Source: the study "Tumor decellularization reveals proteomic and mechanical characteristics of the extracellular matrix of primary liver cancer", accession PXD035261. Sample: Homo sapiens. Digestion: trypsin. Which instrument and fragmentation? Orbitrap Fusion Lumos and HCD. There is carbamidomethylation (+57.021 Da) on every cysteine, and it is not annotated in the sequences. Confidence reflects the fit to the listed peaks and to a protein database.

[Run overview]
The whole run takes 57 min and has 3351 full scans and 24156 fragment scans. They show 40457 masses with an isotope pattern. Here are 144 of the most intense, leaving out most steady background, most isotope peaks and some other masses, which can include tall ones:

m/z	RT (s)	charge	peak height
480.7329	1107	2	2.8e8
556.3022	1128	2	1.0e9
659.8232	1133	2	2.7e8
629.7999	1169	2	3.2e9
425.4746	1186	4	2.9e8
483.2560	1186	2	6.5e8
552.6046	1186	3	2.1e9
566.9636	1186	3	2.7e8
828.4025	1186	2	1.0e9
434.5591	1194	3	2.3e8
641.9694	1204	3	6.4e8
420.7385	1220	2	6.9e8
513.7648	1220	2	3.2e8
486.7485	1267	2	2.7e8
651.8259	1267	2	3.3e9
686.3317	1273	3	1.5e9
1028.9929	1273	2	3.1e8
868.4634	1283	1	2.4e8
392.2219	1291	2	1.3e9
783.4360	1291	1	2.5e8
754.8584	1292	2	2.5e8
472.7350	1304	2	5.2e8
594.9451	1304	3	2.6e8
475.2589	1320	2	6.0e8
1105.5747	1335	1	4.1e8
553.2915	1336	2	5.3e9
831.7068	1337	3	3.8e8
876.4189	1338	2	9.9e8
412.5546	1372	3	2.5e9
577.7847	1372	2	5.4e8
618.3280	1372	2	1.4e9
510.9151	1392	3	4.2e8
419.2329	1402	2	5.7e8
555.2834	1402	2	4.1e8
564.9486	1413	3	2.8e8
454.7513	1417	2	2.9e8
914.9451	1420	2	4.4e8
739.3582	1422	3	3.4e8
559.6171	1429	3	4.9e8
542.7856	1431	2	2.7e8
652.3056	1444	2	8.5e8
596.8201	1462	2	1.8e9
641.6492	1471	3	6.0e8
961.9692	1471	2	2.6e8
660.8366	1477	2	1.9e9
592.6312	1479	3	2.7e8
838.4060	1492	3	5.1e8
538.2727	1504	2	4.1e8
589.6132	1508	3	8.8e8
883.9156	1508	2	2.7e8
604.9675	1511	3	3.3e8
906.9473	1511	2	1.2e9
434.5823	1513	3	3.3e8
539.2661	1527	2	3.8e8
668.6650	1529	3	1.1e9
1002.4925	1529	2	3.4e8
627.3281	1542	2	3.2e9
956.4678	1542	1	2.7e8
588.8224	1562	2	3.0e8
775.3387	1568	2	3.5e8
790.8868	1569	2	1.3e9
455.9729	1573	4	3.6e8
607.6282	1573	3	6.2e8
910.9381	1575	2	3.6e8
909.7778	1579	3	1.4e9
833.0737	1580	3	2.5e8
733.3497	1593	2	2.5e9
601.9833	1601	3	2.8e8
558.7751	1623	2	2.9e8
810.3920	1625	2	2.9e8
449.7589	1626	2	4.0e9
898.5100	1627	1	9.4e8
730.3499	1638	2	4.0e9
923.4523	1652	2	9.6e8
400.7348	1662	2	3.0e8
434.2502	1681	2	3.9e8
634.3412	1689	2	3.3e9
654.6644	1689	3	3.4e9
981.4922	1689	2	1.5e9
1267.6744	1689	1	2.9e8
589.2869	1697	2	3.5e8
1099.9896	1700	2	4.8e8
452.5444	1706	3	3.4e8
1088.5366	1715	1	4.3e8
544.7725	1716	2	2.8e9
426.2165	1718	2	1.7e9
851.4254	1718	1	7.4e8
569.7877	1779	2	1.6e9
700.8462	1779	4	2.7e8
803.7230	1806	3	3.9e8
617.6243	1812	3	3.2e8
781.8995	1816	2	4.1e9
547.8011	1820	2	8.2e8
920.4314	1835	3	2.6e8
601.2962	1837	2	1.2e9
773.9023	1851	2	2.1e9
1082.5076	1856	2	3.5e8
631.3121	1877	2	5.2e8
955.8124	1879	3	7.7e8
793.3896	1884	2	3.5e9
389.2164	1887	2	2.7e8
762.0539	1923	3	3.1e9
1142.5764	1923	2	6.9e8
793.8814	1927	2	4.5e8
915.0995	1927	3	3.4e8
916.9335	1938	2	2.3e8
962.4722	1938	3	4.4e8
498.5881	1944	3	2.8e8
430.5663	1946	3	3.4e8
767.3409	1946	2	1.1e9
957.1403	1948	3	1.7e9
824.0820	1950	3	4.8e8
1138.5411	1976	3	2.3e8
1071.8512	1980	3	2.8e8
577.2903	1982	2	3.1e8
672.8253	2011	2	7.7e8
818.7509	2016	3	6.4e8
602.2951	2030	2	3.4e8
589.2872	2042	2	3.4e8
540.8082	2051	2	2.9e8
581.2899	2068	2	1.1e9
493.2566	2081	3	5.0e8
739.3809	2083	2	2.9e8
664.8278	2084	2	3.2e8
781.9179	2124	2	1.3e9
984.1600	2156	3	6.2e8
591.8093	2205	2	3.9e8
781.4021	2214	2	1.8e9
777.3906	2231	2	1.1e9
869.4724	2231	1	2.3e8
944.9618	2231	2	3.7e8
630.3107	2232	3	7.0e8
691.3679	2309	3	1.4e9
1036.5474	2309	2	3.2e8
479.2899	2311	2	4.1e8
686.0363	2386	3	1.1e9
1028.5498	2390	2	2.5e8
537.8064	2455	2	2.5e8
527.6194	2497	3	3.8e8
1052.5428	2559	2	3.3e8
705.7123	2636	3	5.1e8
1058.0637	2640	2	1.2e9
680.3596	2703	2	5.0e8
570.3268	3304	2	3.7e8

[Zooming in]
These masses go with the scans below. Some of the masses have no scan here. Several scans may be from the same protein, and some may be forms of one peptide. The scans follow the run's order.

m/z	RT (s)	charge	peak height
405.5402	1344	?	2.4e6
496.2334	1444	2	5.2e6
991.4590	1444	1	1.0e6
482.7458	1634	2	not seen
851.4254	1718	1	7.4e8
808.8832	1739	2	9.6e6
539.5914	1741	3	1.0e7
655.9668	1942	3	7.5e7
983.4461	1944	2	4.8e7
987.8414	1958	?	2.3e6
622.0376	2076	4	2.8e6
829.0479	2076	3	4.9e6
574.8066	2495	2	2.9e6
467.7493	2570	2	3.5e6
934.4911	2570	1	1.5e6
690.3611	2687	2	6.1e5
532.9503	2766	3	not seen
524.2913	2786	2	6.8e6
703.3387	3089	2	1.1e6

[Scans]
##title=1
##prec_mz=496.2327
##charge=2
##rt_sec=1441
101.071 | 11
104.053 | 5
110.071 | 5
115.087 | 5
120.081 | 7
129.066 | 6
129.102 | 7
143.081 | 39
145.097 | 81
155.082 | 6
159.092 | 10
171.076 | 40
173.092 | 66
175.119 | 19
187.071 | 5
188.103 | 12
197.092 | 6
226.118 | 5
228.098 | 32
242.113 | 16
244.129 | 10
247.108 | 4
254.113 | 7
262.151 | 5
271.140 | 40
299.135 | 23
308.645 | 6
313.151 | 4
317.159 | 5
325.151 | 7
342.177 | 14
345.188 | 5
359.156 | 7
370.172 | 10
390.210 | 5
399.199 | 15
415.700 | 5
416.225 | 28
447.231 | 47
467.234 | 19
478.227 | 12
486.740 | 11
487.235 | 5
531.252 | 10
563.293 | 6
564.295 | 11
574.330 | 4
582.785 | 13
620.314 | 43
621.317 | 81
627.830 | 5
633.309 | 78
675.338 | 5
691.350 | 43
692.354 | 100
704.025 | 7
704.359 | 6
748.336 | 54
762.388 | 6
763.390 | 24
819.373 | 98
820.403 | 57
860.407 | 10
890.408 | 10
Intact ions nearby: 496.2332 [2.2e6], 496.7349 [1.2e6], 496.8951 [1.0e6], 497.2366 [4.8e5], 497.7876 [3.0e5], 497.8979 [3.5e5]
Peak annotations: y1 = 175.119, y2 = 262.151, y3 = 390.210, y4 = 447.231, y5 = 633.309, y5^2+ = 317.159, y6 = 748.336, y7 = 819.373, y8 = 890.408, b2 = 173.092, b3 = 244.129, b4 = 359.156, y5-NH3^2+ = 308.645, b2-H2O = 155.082, b3-H2O = 226.118, a2 = 145.097, immonium Q = 101.071, immonium W = 159.092
Interpretation: TAADWGQSR
Confidence: almost certain

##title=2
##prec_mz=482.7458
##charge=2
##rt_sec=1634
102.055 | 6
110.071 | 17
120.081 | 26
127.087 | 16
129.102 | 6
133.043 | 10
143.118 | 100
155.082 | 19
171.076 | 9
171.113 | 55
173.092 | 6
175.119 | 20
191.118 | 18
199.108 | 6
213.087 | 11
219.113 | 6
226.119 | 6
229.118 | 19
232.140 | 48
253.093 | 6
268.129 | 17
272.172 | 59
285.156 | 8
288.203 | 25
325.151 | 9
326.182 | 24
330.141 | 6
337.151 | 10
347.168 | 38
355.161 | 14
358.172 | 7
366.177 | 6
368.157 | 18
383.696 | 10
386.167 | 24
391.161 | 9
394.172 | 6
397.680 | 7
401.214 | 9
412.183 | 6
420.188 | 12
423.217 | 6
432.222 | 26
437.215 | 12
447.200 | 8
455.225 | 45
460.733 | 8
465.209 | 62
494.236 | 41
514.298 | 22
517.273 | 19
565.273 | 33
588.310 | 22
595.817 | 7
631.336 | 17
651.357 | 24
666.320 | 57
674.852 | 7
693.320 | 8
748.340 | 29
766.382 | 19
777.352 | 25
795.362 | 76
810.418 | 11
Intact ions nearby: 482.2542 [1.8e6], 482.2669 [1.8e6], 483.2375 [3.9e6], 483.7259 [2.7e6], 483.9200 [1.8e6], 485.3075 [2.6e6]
Peak annotations: y1 = 175.119, y2 = 272.172, y3 = 401.214, y4 = 514.298, y5 = 651.357, y5^2+ = 326.182, y6 = 766.382, y6^2+ = 383.696, y7^2+ = 432.222, b2 = 199.108, b6 = 693.320, b6^2+ = 347.168, y7-H2O^2+ = 423.217, a2 = 171.113, internal-DHL = 366.177, immonium E = 102.055, immonium H = 110.071
Interpretation: TPDHLEPR
Confidence: almost certain

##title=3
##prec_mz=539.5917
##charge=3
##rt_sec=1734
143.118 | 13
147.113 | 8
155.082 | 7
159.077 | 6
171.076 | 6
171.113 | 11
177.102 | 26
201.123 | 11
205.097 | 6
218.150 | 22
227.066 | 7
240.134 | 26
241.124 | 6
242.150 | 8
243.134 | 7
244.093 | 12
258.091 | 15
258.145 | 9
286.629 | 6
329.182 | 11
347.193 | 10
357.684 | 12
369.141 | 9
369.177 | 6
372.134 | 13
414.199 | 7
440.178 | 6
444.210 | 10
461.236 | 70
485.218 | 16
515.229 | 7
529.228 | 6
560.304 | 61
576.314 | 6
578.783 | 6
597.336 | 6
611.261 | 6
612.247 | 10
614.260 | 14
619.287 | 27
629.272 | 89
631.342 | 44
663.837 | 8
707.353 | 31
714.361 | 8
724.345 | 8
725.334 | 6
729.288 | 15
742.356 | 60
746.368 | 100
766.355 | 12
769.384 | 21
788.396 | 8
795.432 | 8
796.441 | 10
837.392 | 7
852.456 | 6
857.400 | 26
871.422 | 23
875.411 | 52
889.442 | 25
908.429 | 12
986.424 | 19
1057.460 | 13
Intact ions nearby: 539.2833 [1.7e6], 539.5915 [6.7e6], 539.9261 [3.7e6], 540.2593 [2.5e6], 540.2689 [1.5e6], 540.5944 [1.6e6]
Peak annotations: y1 = 147.113, y2 = 218.150, y3 = 347.193, y4 = 461.236, y5 = 560.304, y6 = 631.342, y7 = 746.368, y8 = 875.411, b2 = 258.145, b4 = 515.229, b5^2+ = 286.629, b6 = 629.272, b7 = 742.356, b9 = 986.424, b10 = 1057.460, y2-NH3 = 201.123, y3-H2O = 329.182, y4-NH3 = 444.210, y8-H2O = 857.400, b2-H2O = 240.134, b6-H2O = 611.261, b6-NH3 = 612.247, b7-H2O = 724.345, b7-NH3 = 725.334, a7 = 714.361, internal-GL-CO = 143.118, internal-GL = 171.113, internal-LE = 243.134, internal-NE = 244.093, internal-PC = 258.091, internal-PCGG = 372.134, internal-AVNE = 414.199, internal-PCGGL = 485.218, internal-PCGGLE = 614.260
Interpretation: KEPCGGLEDAVNEAK
Confidence: almost certain

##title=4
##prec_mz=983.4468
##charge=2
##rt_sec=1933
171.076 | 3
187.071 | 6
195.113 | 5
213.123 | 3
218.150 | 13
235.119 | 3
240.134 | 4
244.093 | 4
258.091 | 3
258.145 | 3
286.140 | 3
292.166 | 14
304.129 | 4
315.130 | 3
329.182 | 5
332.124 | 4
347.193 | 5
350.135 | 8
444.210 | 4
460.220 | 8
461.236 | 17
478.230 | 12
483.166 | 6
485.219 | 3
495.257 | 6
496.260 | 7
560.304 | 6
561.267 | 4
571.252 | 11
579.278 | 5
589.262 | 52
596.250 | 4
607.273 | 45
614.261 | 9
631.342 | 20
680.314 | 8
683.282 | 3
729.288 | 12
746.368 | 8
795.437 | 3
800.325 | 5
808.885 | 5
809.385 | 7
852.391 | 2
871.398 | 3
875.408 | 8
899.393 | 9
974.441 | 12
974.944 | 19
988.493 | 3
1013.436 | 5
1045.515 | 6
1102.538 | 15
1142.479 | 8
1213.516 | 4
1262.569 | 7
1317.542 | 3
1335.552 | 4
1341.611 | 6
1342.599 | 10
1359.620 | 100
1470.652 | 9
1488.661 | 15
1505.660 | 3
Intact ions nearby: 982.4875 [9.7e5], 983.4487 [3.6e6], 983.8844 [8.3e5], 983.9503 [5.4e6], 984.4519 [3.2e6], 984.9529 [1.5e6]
Against scan 3, this peptide measures about 349.13 Da heavier. Recurring here: scan 3's y2, y3, y4, y5, y6, y7 and y8. Moved by the same mass: scan 3's b2 to 607.273 (b5 here), b9 to 1335.552 (b12 here).
Peak annotations: y2 = 218.150, y3 = 347.193, y4 = 461.236, y5 = 560.304, y6 = 631.342, y7 = 746.368, y8 = 875.408, y9 = 988.493, y10 = 1045.515, y11 = 1102.538, y12 = 1262.569, y13 = 1359.620, y13^2+ = 680.314, y14 = 1488.661, y15^2+ = 808.885, b2 = 187.071, b3 = 350.135, b4 = 478.230, b5 = 607.273, b12 = 1335.552, b14 = 1505.660, y3-H2O = 329.182, y4-NH3 = 444.210, y13-H2O = 1341.611, y13-NH3 = 1342.599, y14-H2O = 1470.652, b3-H2O = 332.124, b4-H2O = 460.220, b5-H2O = 589.262, b12-H2O = 1317.542, a5 = 579.278, prec-H2O^2+ = 974.441, internal-KE-H2O = 240.134, internal-NE = 244.093, internal-PC = 258.091, internal-KE = 258.145, internal-DAV = 286.140, internal-YK = 292.166, internal-NEA = 315.130, internal-PCGGL = 485.219, internal-PCGGLE = 614.261, y15^2+ 13C = 809.385, prec-H2O^2+ 13C = 974.944
Interpretation: EGYKEPCGGLEDAVNEAK
Confidence: almost certain

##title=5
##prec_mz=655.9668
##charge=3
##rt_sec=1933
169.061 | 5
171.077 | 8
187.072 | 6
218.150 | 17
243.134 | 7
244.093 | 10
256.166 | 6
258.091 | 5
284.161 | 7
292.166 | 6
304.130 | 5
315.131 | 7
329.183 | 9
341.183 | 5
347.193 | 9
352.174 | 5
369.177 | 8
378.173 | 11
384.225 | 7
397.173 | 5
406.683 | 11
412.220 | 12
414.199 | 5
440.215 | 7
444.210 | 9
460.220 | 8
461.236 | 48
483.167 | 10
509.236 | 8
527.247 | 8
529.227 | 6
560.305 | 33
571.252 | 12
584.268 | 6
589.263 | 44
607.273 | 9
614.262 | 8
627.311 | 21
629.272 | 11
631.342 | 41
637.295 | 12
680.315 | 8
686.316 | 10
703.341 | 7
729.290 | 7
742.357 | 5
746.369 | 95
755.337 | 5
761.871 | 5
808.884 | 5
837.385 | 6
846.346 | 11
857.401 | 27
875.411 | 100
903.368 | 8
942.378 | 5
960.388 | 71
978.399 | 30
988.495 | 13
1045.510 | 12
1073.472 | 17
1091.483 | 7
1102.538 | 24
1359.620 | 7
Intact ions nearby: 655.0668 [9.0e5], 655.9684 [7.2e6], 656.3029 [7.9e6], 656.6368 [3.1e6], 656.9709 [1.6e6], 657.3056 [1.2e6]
The same neutral mass as scan 4, in a different charge state and at about the same time. Shared peaks include scan 4's y7, y8, y9, y10, y11, y13, y13^2+ and y15^2+.
Peak annotations: y2 = 218.150, y3 = 347.193, y4 = 461.236, y5 = 560.305, y6 = 631.342, y7 = 746.369, y8 = 875.411, y9 = 988.495, y10 = 1045.510, y11 = 1102.538, y13 = 1359.620, y13^2+ = 680.315, y15^2+ = 808.884, b2 = 187.072, b5 = 607.273, b9 = 978.399, b10 = 1091.483, y3-H2O = 329.183, y4-NH3 = 444.210, y8-H2O = 857.401, b2-H2O = 169.061, b4-H2O = 460.220, b5-H2O = 589.263, b6-H2O = 686.316, b7-H2O = 846.346, b8-H2O = 903.368, b9-H2O = 960.388, b10-H2O = 1073.472, internal-LE = 243.134, internal-NE = 244.093, internal-PC = 258.091, internal-YK = 292.166, internal-NEA = 315.131, internal-AVNE = 414.199, internal-PCGGLE = 614.262
Interpretation: EGYKEPCGGLEDAVNEAK
Confidence: almost certain

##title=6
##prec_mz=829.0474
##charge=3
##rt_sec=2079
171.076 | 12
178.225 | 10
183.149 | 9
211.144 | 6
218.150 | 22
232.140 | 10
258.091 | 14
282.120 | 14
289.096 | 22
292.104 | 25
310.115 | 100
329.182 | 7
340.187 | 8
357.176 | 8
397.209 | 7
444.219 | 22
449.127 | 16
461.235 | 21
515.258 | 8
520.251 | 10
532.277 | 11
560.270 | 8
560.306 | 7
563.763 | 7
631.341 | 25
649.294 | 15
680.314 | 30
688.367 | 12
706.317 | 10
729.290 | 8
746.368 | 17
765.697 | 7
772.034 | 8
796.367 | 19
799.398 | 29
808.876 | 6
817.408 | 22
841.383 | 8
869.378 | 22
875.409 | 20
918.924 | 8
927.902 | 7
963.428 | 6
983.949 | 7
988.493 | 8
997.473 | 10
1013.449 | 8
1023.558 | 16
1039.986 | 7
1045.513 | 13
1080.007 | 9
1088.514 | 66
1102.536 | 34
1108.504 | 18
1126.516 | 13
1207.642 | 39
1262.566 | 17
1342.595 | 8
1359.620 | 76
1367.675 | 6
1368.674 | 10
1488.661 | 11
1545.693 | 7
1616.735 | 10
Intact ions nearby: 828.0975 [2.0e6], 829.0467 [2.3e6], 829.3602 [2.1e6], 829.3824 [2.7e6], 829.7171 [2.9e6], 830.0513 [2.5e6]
Relative to scan 4, this peptide measures about 519.24 Da heavier. Shared peaks include scan 4's y9, y10, y11, y12, y13, y13^2+, y14 and y15^2+. Moved by the same mass: scan 4's b2 to 706.317 (b7 here), b3 to 869.378 (b8 here), b4 to 997.473 (b9 here), b5 to 1126.516 (b10 here).
Peak annotations: y2 = 218.150, y4 = 461.235, y5 = 560.306, y6 = 631.341, y7 = 746.368, y8 = 875.409, y9 = 988.493, y10 = 1045.513, y11 = 1102.536, y12 = 1262.566, y13 = 1359.620, y13^2+ = 680.314, y14 = 1488.661, y15^2+ = 808.876, y17^2+ = 918.924, y19^2+ = 1039.986, y20^2+ = 1088.514, b3 = 310.115, b5 = 520.251, b6 = 649.294, b7 = 706.317, b8 = 869.378, b9 = 997.473, b10 = 1126.516, b10^2+ = 563.763, b17^2+ = 927.902, b18^2+ = 963.428, y3-H2O = 329.182, y13-NH3 = 1342.595, y20-NH3^2+ = 1080.007, b3-H2O = 292.104, b10-H2O = 1108.504, a3 = 282.120, a8 = 841.383, internal-PL-CO = 183.149, internal-PL = 211.144, internal-PC = 258.091, internal-PLE = 340.187, internal-GGLE = 357.176, internal-PLEG = 397.209, internal-PLEGY = 560.270, internal-PLEGYK = 688.367
Interpretation: DGHPLEGYKEPCGGLEDAVNEAK
Confidence: almost certain

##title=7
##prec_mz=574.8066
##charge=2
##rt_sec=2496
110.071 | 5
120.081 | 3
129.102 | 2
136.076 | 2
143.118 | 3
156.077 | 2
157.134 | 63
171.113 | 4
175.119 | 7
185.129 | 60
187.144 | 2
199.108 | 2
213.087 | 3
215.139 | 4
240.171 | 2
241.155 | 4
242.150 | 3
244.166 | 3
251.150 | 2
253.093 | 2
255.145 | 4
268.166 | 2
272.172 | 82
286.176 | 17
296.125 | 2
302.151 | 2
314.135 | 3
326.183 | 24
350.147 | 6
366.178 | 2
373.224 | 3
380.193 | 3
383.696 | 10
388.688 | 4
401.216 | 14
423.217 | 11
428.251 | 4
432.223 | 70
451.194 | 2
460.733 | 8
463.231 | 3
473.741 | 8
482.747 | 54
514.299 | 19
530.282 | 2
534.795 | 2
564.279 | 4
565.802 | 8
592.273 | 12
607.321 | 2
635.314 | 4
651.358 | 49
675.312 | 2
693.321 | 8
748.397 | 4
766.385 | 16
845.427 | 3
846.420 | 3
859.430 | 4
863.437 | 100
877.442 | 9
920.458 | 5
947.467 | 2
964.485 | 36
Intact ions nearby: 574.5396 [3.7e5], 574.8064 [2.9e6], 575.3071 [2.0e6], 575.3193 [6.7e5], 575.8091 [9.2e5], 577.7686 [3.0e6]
Relative to scan 2, this peptide measures about 184.12 Da heavier. Recurring here: that scan's y2, y3, y4, y5, y5^2+, y6, y6^2+ and y7^2+. Shifted by that mass: that scan's b6 to 877.442 (b8 here).
Peak annotations: y1 = 175.119, y2 = 272.172, y3 = 401.216, y4 = 514.299, y5 = 651.358, y5^2+ = 326.183, y6 = 766.385, y6^2+ = 383.696, y7 = 863.437, y7^2+ = 432.223, y8 = 964.485, y8^2+ = 482.747, b2 = 185.129, b3 = 286.176, b6 = 635.314, b7 = 748.397, b8 = 877.442, y2-NH3 = 255.145, y7-H2O = 845.427, y7-H2O^2+ = 423.217, y8-NH3 = 947.467, y8-H2O^2+ = 473.741, y9-H2O^2+ = 530.282, b3-H2O = 268.166, b8-H2O = 859.430, a2 = 157.134, a6 = 607.321, prec-H2O^2+ = 565.802, internal-TP-CO = 171.113, internal-IT-CO = 187.144, internal-TP = 199.108, internal-PD = 213.087, internal-IT = 215.139, internal-HL = 251.150, internal-DH = 253.093, internal-TPD-H2O = 296.125, internal-TPD = 314.135, internal-PDH = 350.147, internal-DHL = 366.178, internal-HLE = 380.193, internal-TPDH = 451.194, internal-PDHL = 463.231, internal-PDHLE = 592.273, immonium H = 110.071
Interpretation: AITPDHLEPR
Confidence: almost certain

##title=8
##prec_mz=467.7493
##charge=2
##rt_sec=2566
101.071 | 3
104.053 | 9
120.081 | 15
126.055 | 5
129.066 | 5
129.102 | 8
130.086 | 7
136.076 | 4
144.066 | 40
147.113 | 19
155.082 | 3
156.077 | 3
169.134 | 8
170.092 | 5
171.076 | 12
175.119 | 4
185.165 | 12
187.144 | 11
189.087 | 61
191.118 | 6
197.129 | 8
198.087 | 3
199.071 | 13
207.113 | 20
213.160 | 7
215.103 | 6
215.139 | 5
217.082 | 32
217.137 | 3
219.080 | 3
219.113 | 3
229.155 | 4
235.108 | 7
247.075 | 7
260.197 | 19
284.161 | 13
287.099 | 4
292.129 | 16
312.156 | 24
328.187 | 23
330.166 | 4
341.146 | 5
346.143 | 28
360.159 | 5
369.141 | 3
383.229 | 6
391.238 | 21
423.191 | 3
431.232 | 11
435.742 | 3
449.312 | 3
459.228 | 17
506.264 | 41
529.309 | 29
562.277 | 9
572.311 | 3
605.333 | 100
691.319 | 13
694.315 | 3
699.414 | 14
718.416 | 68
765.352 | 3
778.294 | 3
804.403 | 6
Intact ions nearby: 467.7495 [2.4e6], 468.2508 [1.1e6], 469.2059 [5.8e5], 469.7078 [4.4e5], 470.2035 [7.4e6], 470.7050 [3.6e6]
Peak annotations: y1 = 147.113, y2 = 260.197, y3 = 391.238, y4 = 506.264, y5 = 605.333, y6 = 718.416, b2 = 217.082, b3 = 330.166, y1-H2O = 129.102, y1-NH3 = 130.086, b2-H2O = 199.071, b3-H2O = 312.156, a2 = 189.087, internal-IV-CO = 185.165, internal-TI-CO = 187.144, internal-TI-H2O = 197.129, internal-IV = 213.160, internal-VD = 215.103, internal-TI = 215.139, internal-DM-CO = 219.080, internal-DM = 247.075, internal-IVD = 328.187, internal-VDM = 346.143, internal-DMI = 360.159, internal-IVDM = 459.228, immonium M = 104.053
Interpretation: DTIVDMIK
Confidence: almost certain

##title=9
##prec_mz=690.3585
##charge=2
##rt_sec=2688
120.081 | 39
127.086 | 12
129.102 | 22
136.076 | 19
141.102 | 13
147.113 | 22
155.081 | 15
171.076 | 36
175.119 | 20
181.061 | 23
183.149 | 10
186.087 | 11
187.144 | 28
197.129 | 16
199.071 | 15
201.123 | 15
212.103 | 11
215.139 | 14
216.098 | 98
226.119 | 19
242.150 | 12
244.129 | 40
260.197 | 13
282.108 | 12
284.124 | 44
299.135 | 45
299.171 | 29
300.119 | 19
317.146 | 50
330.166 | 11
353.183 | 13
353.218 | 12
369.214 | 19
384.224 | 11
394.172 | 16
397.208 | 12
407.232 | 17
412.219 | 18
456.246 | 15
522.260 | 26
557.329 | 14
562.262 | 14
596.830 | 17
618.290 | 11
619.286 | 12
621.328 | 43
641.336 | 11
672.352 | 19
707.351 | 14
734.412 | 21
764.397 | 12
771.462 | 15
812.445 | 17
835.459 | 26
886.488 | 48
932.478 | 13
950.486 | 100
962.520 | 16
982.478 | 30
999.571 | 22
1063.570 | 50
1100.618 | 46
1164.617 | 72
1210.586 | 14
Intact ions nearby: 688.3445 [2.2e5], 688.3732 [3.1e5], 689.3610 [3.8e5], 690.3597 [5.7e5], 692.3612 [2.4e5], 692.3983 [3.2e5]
Peak annotations: y1 = 147.113, y2 = 260.197, y3 = 407.232, y4 = 522.260, y5 = 621.328, y6 = 734.412, y7 = 835.459, y8 = 950.486, y9 = 1063.570, y10 = 1164.617, b2 = 216.098, b3 = 317.146, y1-H2O = 129.102, y5-CH4SO = 557.329, y7-CH4SO = 771.462, y8-CH4SO = 886.488, y8-H2O = 932.478, y9-CH4SO = 999.571, y10-CH4SO = 1100.618, b2-NH3 = 199.071, b3-H2O = 299.135, b3-NH3 = 300.119, b4-H2O = 412.219, internal-TI-CO = 187.144, internal-TI-H2O = 197.129, internal-TI = 215.139, internal-TID = 330.166
Interpretation: SQTIDTIVDM[Oxidation]IK
Confidence: almost certain

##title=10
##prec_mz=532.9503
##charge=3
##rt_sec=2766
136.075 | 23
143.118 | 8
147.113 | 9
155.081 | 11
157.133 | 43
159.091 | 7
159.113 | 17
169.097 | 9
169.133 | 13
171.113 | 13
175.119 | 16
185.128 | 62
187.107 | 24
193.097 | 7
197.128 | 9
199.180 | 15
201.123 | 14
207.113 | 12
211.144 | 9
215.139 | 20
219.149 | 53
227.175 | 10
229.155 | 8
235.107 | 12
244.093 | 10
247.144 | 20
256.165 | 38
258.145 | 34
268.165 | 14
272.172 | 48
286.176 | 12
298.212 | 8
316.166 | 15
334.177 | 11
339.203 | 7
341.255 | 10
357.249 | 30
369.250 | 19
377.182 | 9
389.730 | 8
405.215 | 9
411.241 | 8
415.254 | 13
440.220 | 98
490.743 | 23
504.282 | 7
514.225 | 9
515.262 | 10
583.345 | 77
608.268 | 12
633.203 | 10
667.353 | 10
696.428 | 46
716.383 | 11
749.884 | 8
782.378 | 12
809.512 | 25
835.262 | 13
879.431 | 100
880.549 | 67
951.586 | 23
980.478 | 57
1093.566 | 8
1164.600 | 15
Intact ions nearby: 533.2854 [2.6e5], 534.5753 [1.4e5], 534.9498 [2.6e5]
Peak annotations: y1 = 175.119, y2 = 272.172, y5 = 667.353, y6 = 782.378, y7 = 879.431, y7^2+ = 440.220, y8 = 980.478, y8^2+ = 490.743, y9 = 1093.566, y10 = 1164.600, b2 = 247.144, b3 = 334.177, b5 = 504.282, b3-H2O = 316.166, a2 = 219.149, internal-SVA = 258.145, internal-AIT-H2O = 268.165, internal-AIT = 286.176, internal-FSVA = 405.215, internal-PDH[Oxidation]LE = 608.268
Interpretation: VFSVAITPDH[Oxidation]LEPR
Confidence: about even
Other possibilities: VFSVAITPDHLEP[Oxidation]R [less likely]
The fragments leave the site open.

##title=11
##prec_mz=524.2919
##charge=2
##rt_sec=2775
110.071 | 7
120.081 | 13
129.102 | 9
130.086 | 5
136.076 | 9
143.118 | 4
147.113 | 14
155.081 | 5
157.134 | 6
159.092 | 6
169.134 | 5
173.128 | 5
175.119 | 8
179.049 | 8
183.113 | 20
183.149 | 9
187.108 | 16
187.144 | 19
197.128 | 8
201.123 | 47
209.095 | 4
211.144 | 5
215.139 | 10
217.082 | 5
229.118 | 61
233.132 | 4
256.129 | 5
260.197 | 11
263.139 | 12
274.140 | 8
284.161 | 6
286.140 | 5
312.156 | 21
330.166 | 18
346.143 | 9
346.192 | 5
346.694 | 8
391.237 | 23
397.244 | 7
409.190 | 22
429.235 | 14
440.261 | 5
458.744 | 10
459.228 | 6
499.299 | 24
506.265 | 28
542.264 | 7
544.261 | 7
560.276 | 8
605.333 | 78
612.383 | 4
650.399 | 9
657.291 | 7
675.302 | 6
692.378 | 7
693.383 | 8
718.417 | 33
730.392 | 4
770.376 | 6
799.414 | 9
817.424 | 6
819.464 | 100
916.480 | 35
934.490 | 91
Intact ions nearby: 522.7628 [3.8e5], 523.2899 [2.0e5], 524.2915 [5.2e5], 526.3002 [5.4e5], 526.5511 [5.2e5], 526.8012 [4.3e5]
Compared with scan 8, the neutral mass is about 113.09 Da heavier. The peaks in common include that scan's y1, y2, y3, y4, y5 and y6. Moved by the same mass: that scan's b2 to 330.166 (b3 here).
Peak annotations: y1 = 147.113, y2 = 260.197, y3 = 391.237, y4 = 506.265, y5 = 605.333, y6 = 718.417, y7 = 819.464, y8 = 934.490, b2 = 229.118, b3 = 330.166, y1-H2O = 129.102, y1-NH3 = 130.086, y8-H2O = 916.480, y8-H2O^2+ = 458.744, b3-H2O = 312.156, b7-H2O = 770.376, a2 = 201.123, internal-TI-CO = 187.144, internal-TI-H2O = 197.128, internal-TI = 215.139, internal-DT = 217.082, internal-VDM = 346.143, internal-DTIV = 429.235, internal-IVDM = 459.228
Interpretation: IDTIVDMIK
Confidence: almost certain

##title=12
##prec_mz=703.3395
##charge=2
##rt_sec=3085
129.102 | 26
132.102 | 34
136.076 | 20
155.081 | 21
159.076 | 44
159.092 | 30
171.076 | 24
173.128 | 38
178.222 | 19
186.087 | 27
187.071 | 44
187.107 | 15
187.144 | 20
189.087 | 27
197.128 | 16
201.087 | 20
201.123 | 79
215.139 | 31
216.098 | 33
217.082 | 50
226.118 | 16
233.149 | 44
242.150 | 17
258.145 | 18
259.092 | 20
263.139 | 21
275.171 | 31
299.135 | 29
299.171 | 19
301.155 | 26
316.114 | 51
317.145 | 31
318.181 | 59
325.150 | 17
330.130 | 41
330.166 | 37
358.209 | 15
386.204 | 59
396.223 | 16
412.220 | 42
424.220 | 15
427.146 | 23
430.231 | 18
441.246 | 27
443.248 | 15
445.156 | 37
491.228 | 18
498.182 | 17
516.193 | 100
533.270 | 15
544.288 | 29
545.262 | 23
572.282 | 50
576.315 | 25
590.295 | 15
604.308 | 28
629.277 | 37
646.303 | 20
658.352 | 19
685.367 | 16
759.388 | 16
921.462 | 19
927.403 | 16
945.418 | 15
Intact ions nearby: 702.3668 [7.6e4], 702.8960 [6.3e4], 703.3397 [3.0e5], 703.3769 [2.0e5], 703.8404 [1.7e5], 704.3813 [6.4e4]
Peak annotations: y1 = 132.102, y2 = 233.149, b2 = 187.071, b3 = 316.114, b4 = 445.156, b5 = 516.193, b6 = 629.277, b9 = 945.418, y2-H2O = 215.139, y3-H2O = 330.166, y4-H2O = 443.248, y7-H2O = 759.388, b4-H2O = 427.146, b5-H2O = 498.182, b9-H2O = 927.403, a2 = 159.076, internal-SQT-H2O = 299.135, internal-SQT = 317.145, internal-AEE = 330.130, internal-ISQT = 430.231
Interpretation: DAEEAISQTIDTI
Confidence: almost certain

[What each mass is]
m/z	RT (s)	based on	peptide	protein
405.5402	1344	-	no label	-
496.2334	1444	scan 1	TAADWGQSR	COL6A1
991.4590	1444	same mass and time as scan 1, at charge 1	TAADWGQSR	COL6A1
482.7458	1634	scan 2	TPDHLEPR	COL6A1
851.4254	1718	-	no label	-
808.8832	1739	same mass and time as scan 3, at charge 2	KEPCGGLEDAVNEAK	COL6A1
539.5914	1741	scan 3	KEPCGGLEDAVNEAK	COL6A1
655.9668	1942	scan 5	EGYKEPCGGLEDAVNEAK	COL6A1
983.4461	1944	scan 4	EGYKEPCGGLEDAVNEAK	COL6A1
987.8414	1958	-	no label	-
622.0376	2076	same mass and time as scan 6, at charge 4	DGHPLEGYKEPCGGLEDAVNEAK	COL6A1
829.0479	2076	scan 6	DGHPLEGYKEPCGGLEDAVNEAK	COL6A1
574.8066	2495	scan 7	AITPDHLEPR	COL6A1
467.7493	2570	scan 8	DTIVDMIK	COL6A1
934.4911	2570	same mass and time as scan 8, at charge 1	DTIVDMIK	COL6A1
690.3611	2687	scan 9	SQTIDTIVDM[Oxidation]IK	COL6A1
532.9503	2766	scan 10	VFSVAITPDH[Oxidation]LEPR (uncertain)	COL6A1, if the peptide is right
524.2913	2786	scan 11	IDTIVDMIK	COL6A1
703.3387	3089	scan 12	DAEEAISQTIDTI	COL6A1

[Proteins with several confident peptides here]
- Scans 1, 2, 3, 4, 5, 6, 7, 8, 9, 11 and 12: 10 peptides of Collagen alpha-1(VI) chain (COL6A1, P12109). These scans cover residues 158-180, 190-199 and 214-240 of its 1028 residues. Scan 10 may belong here too.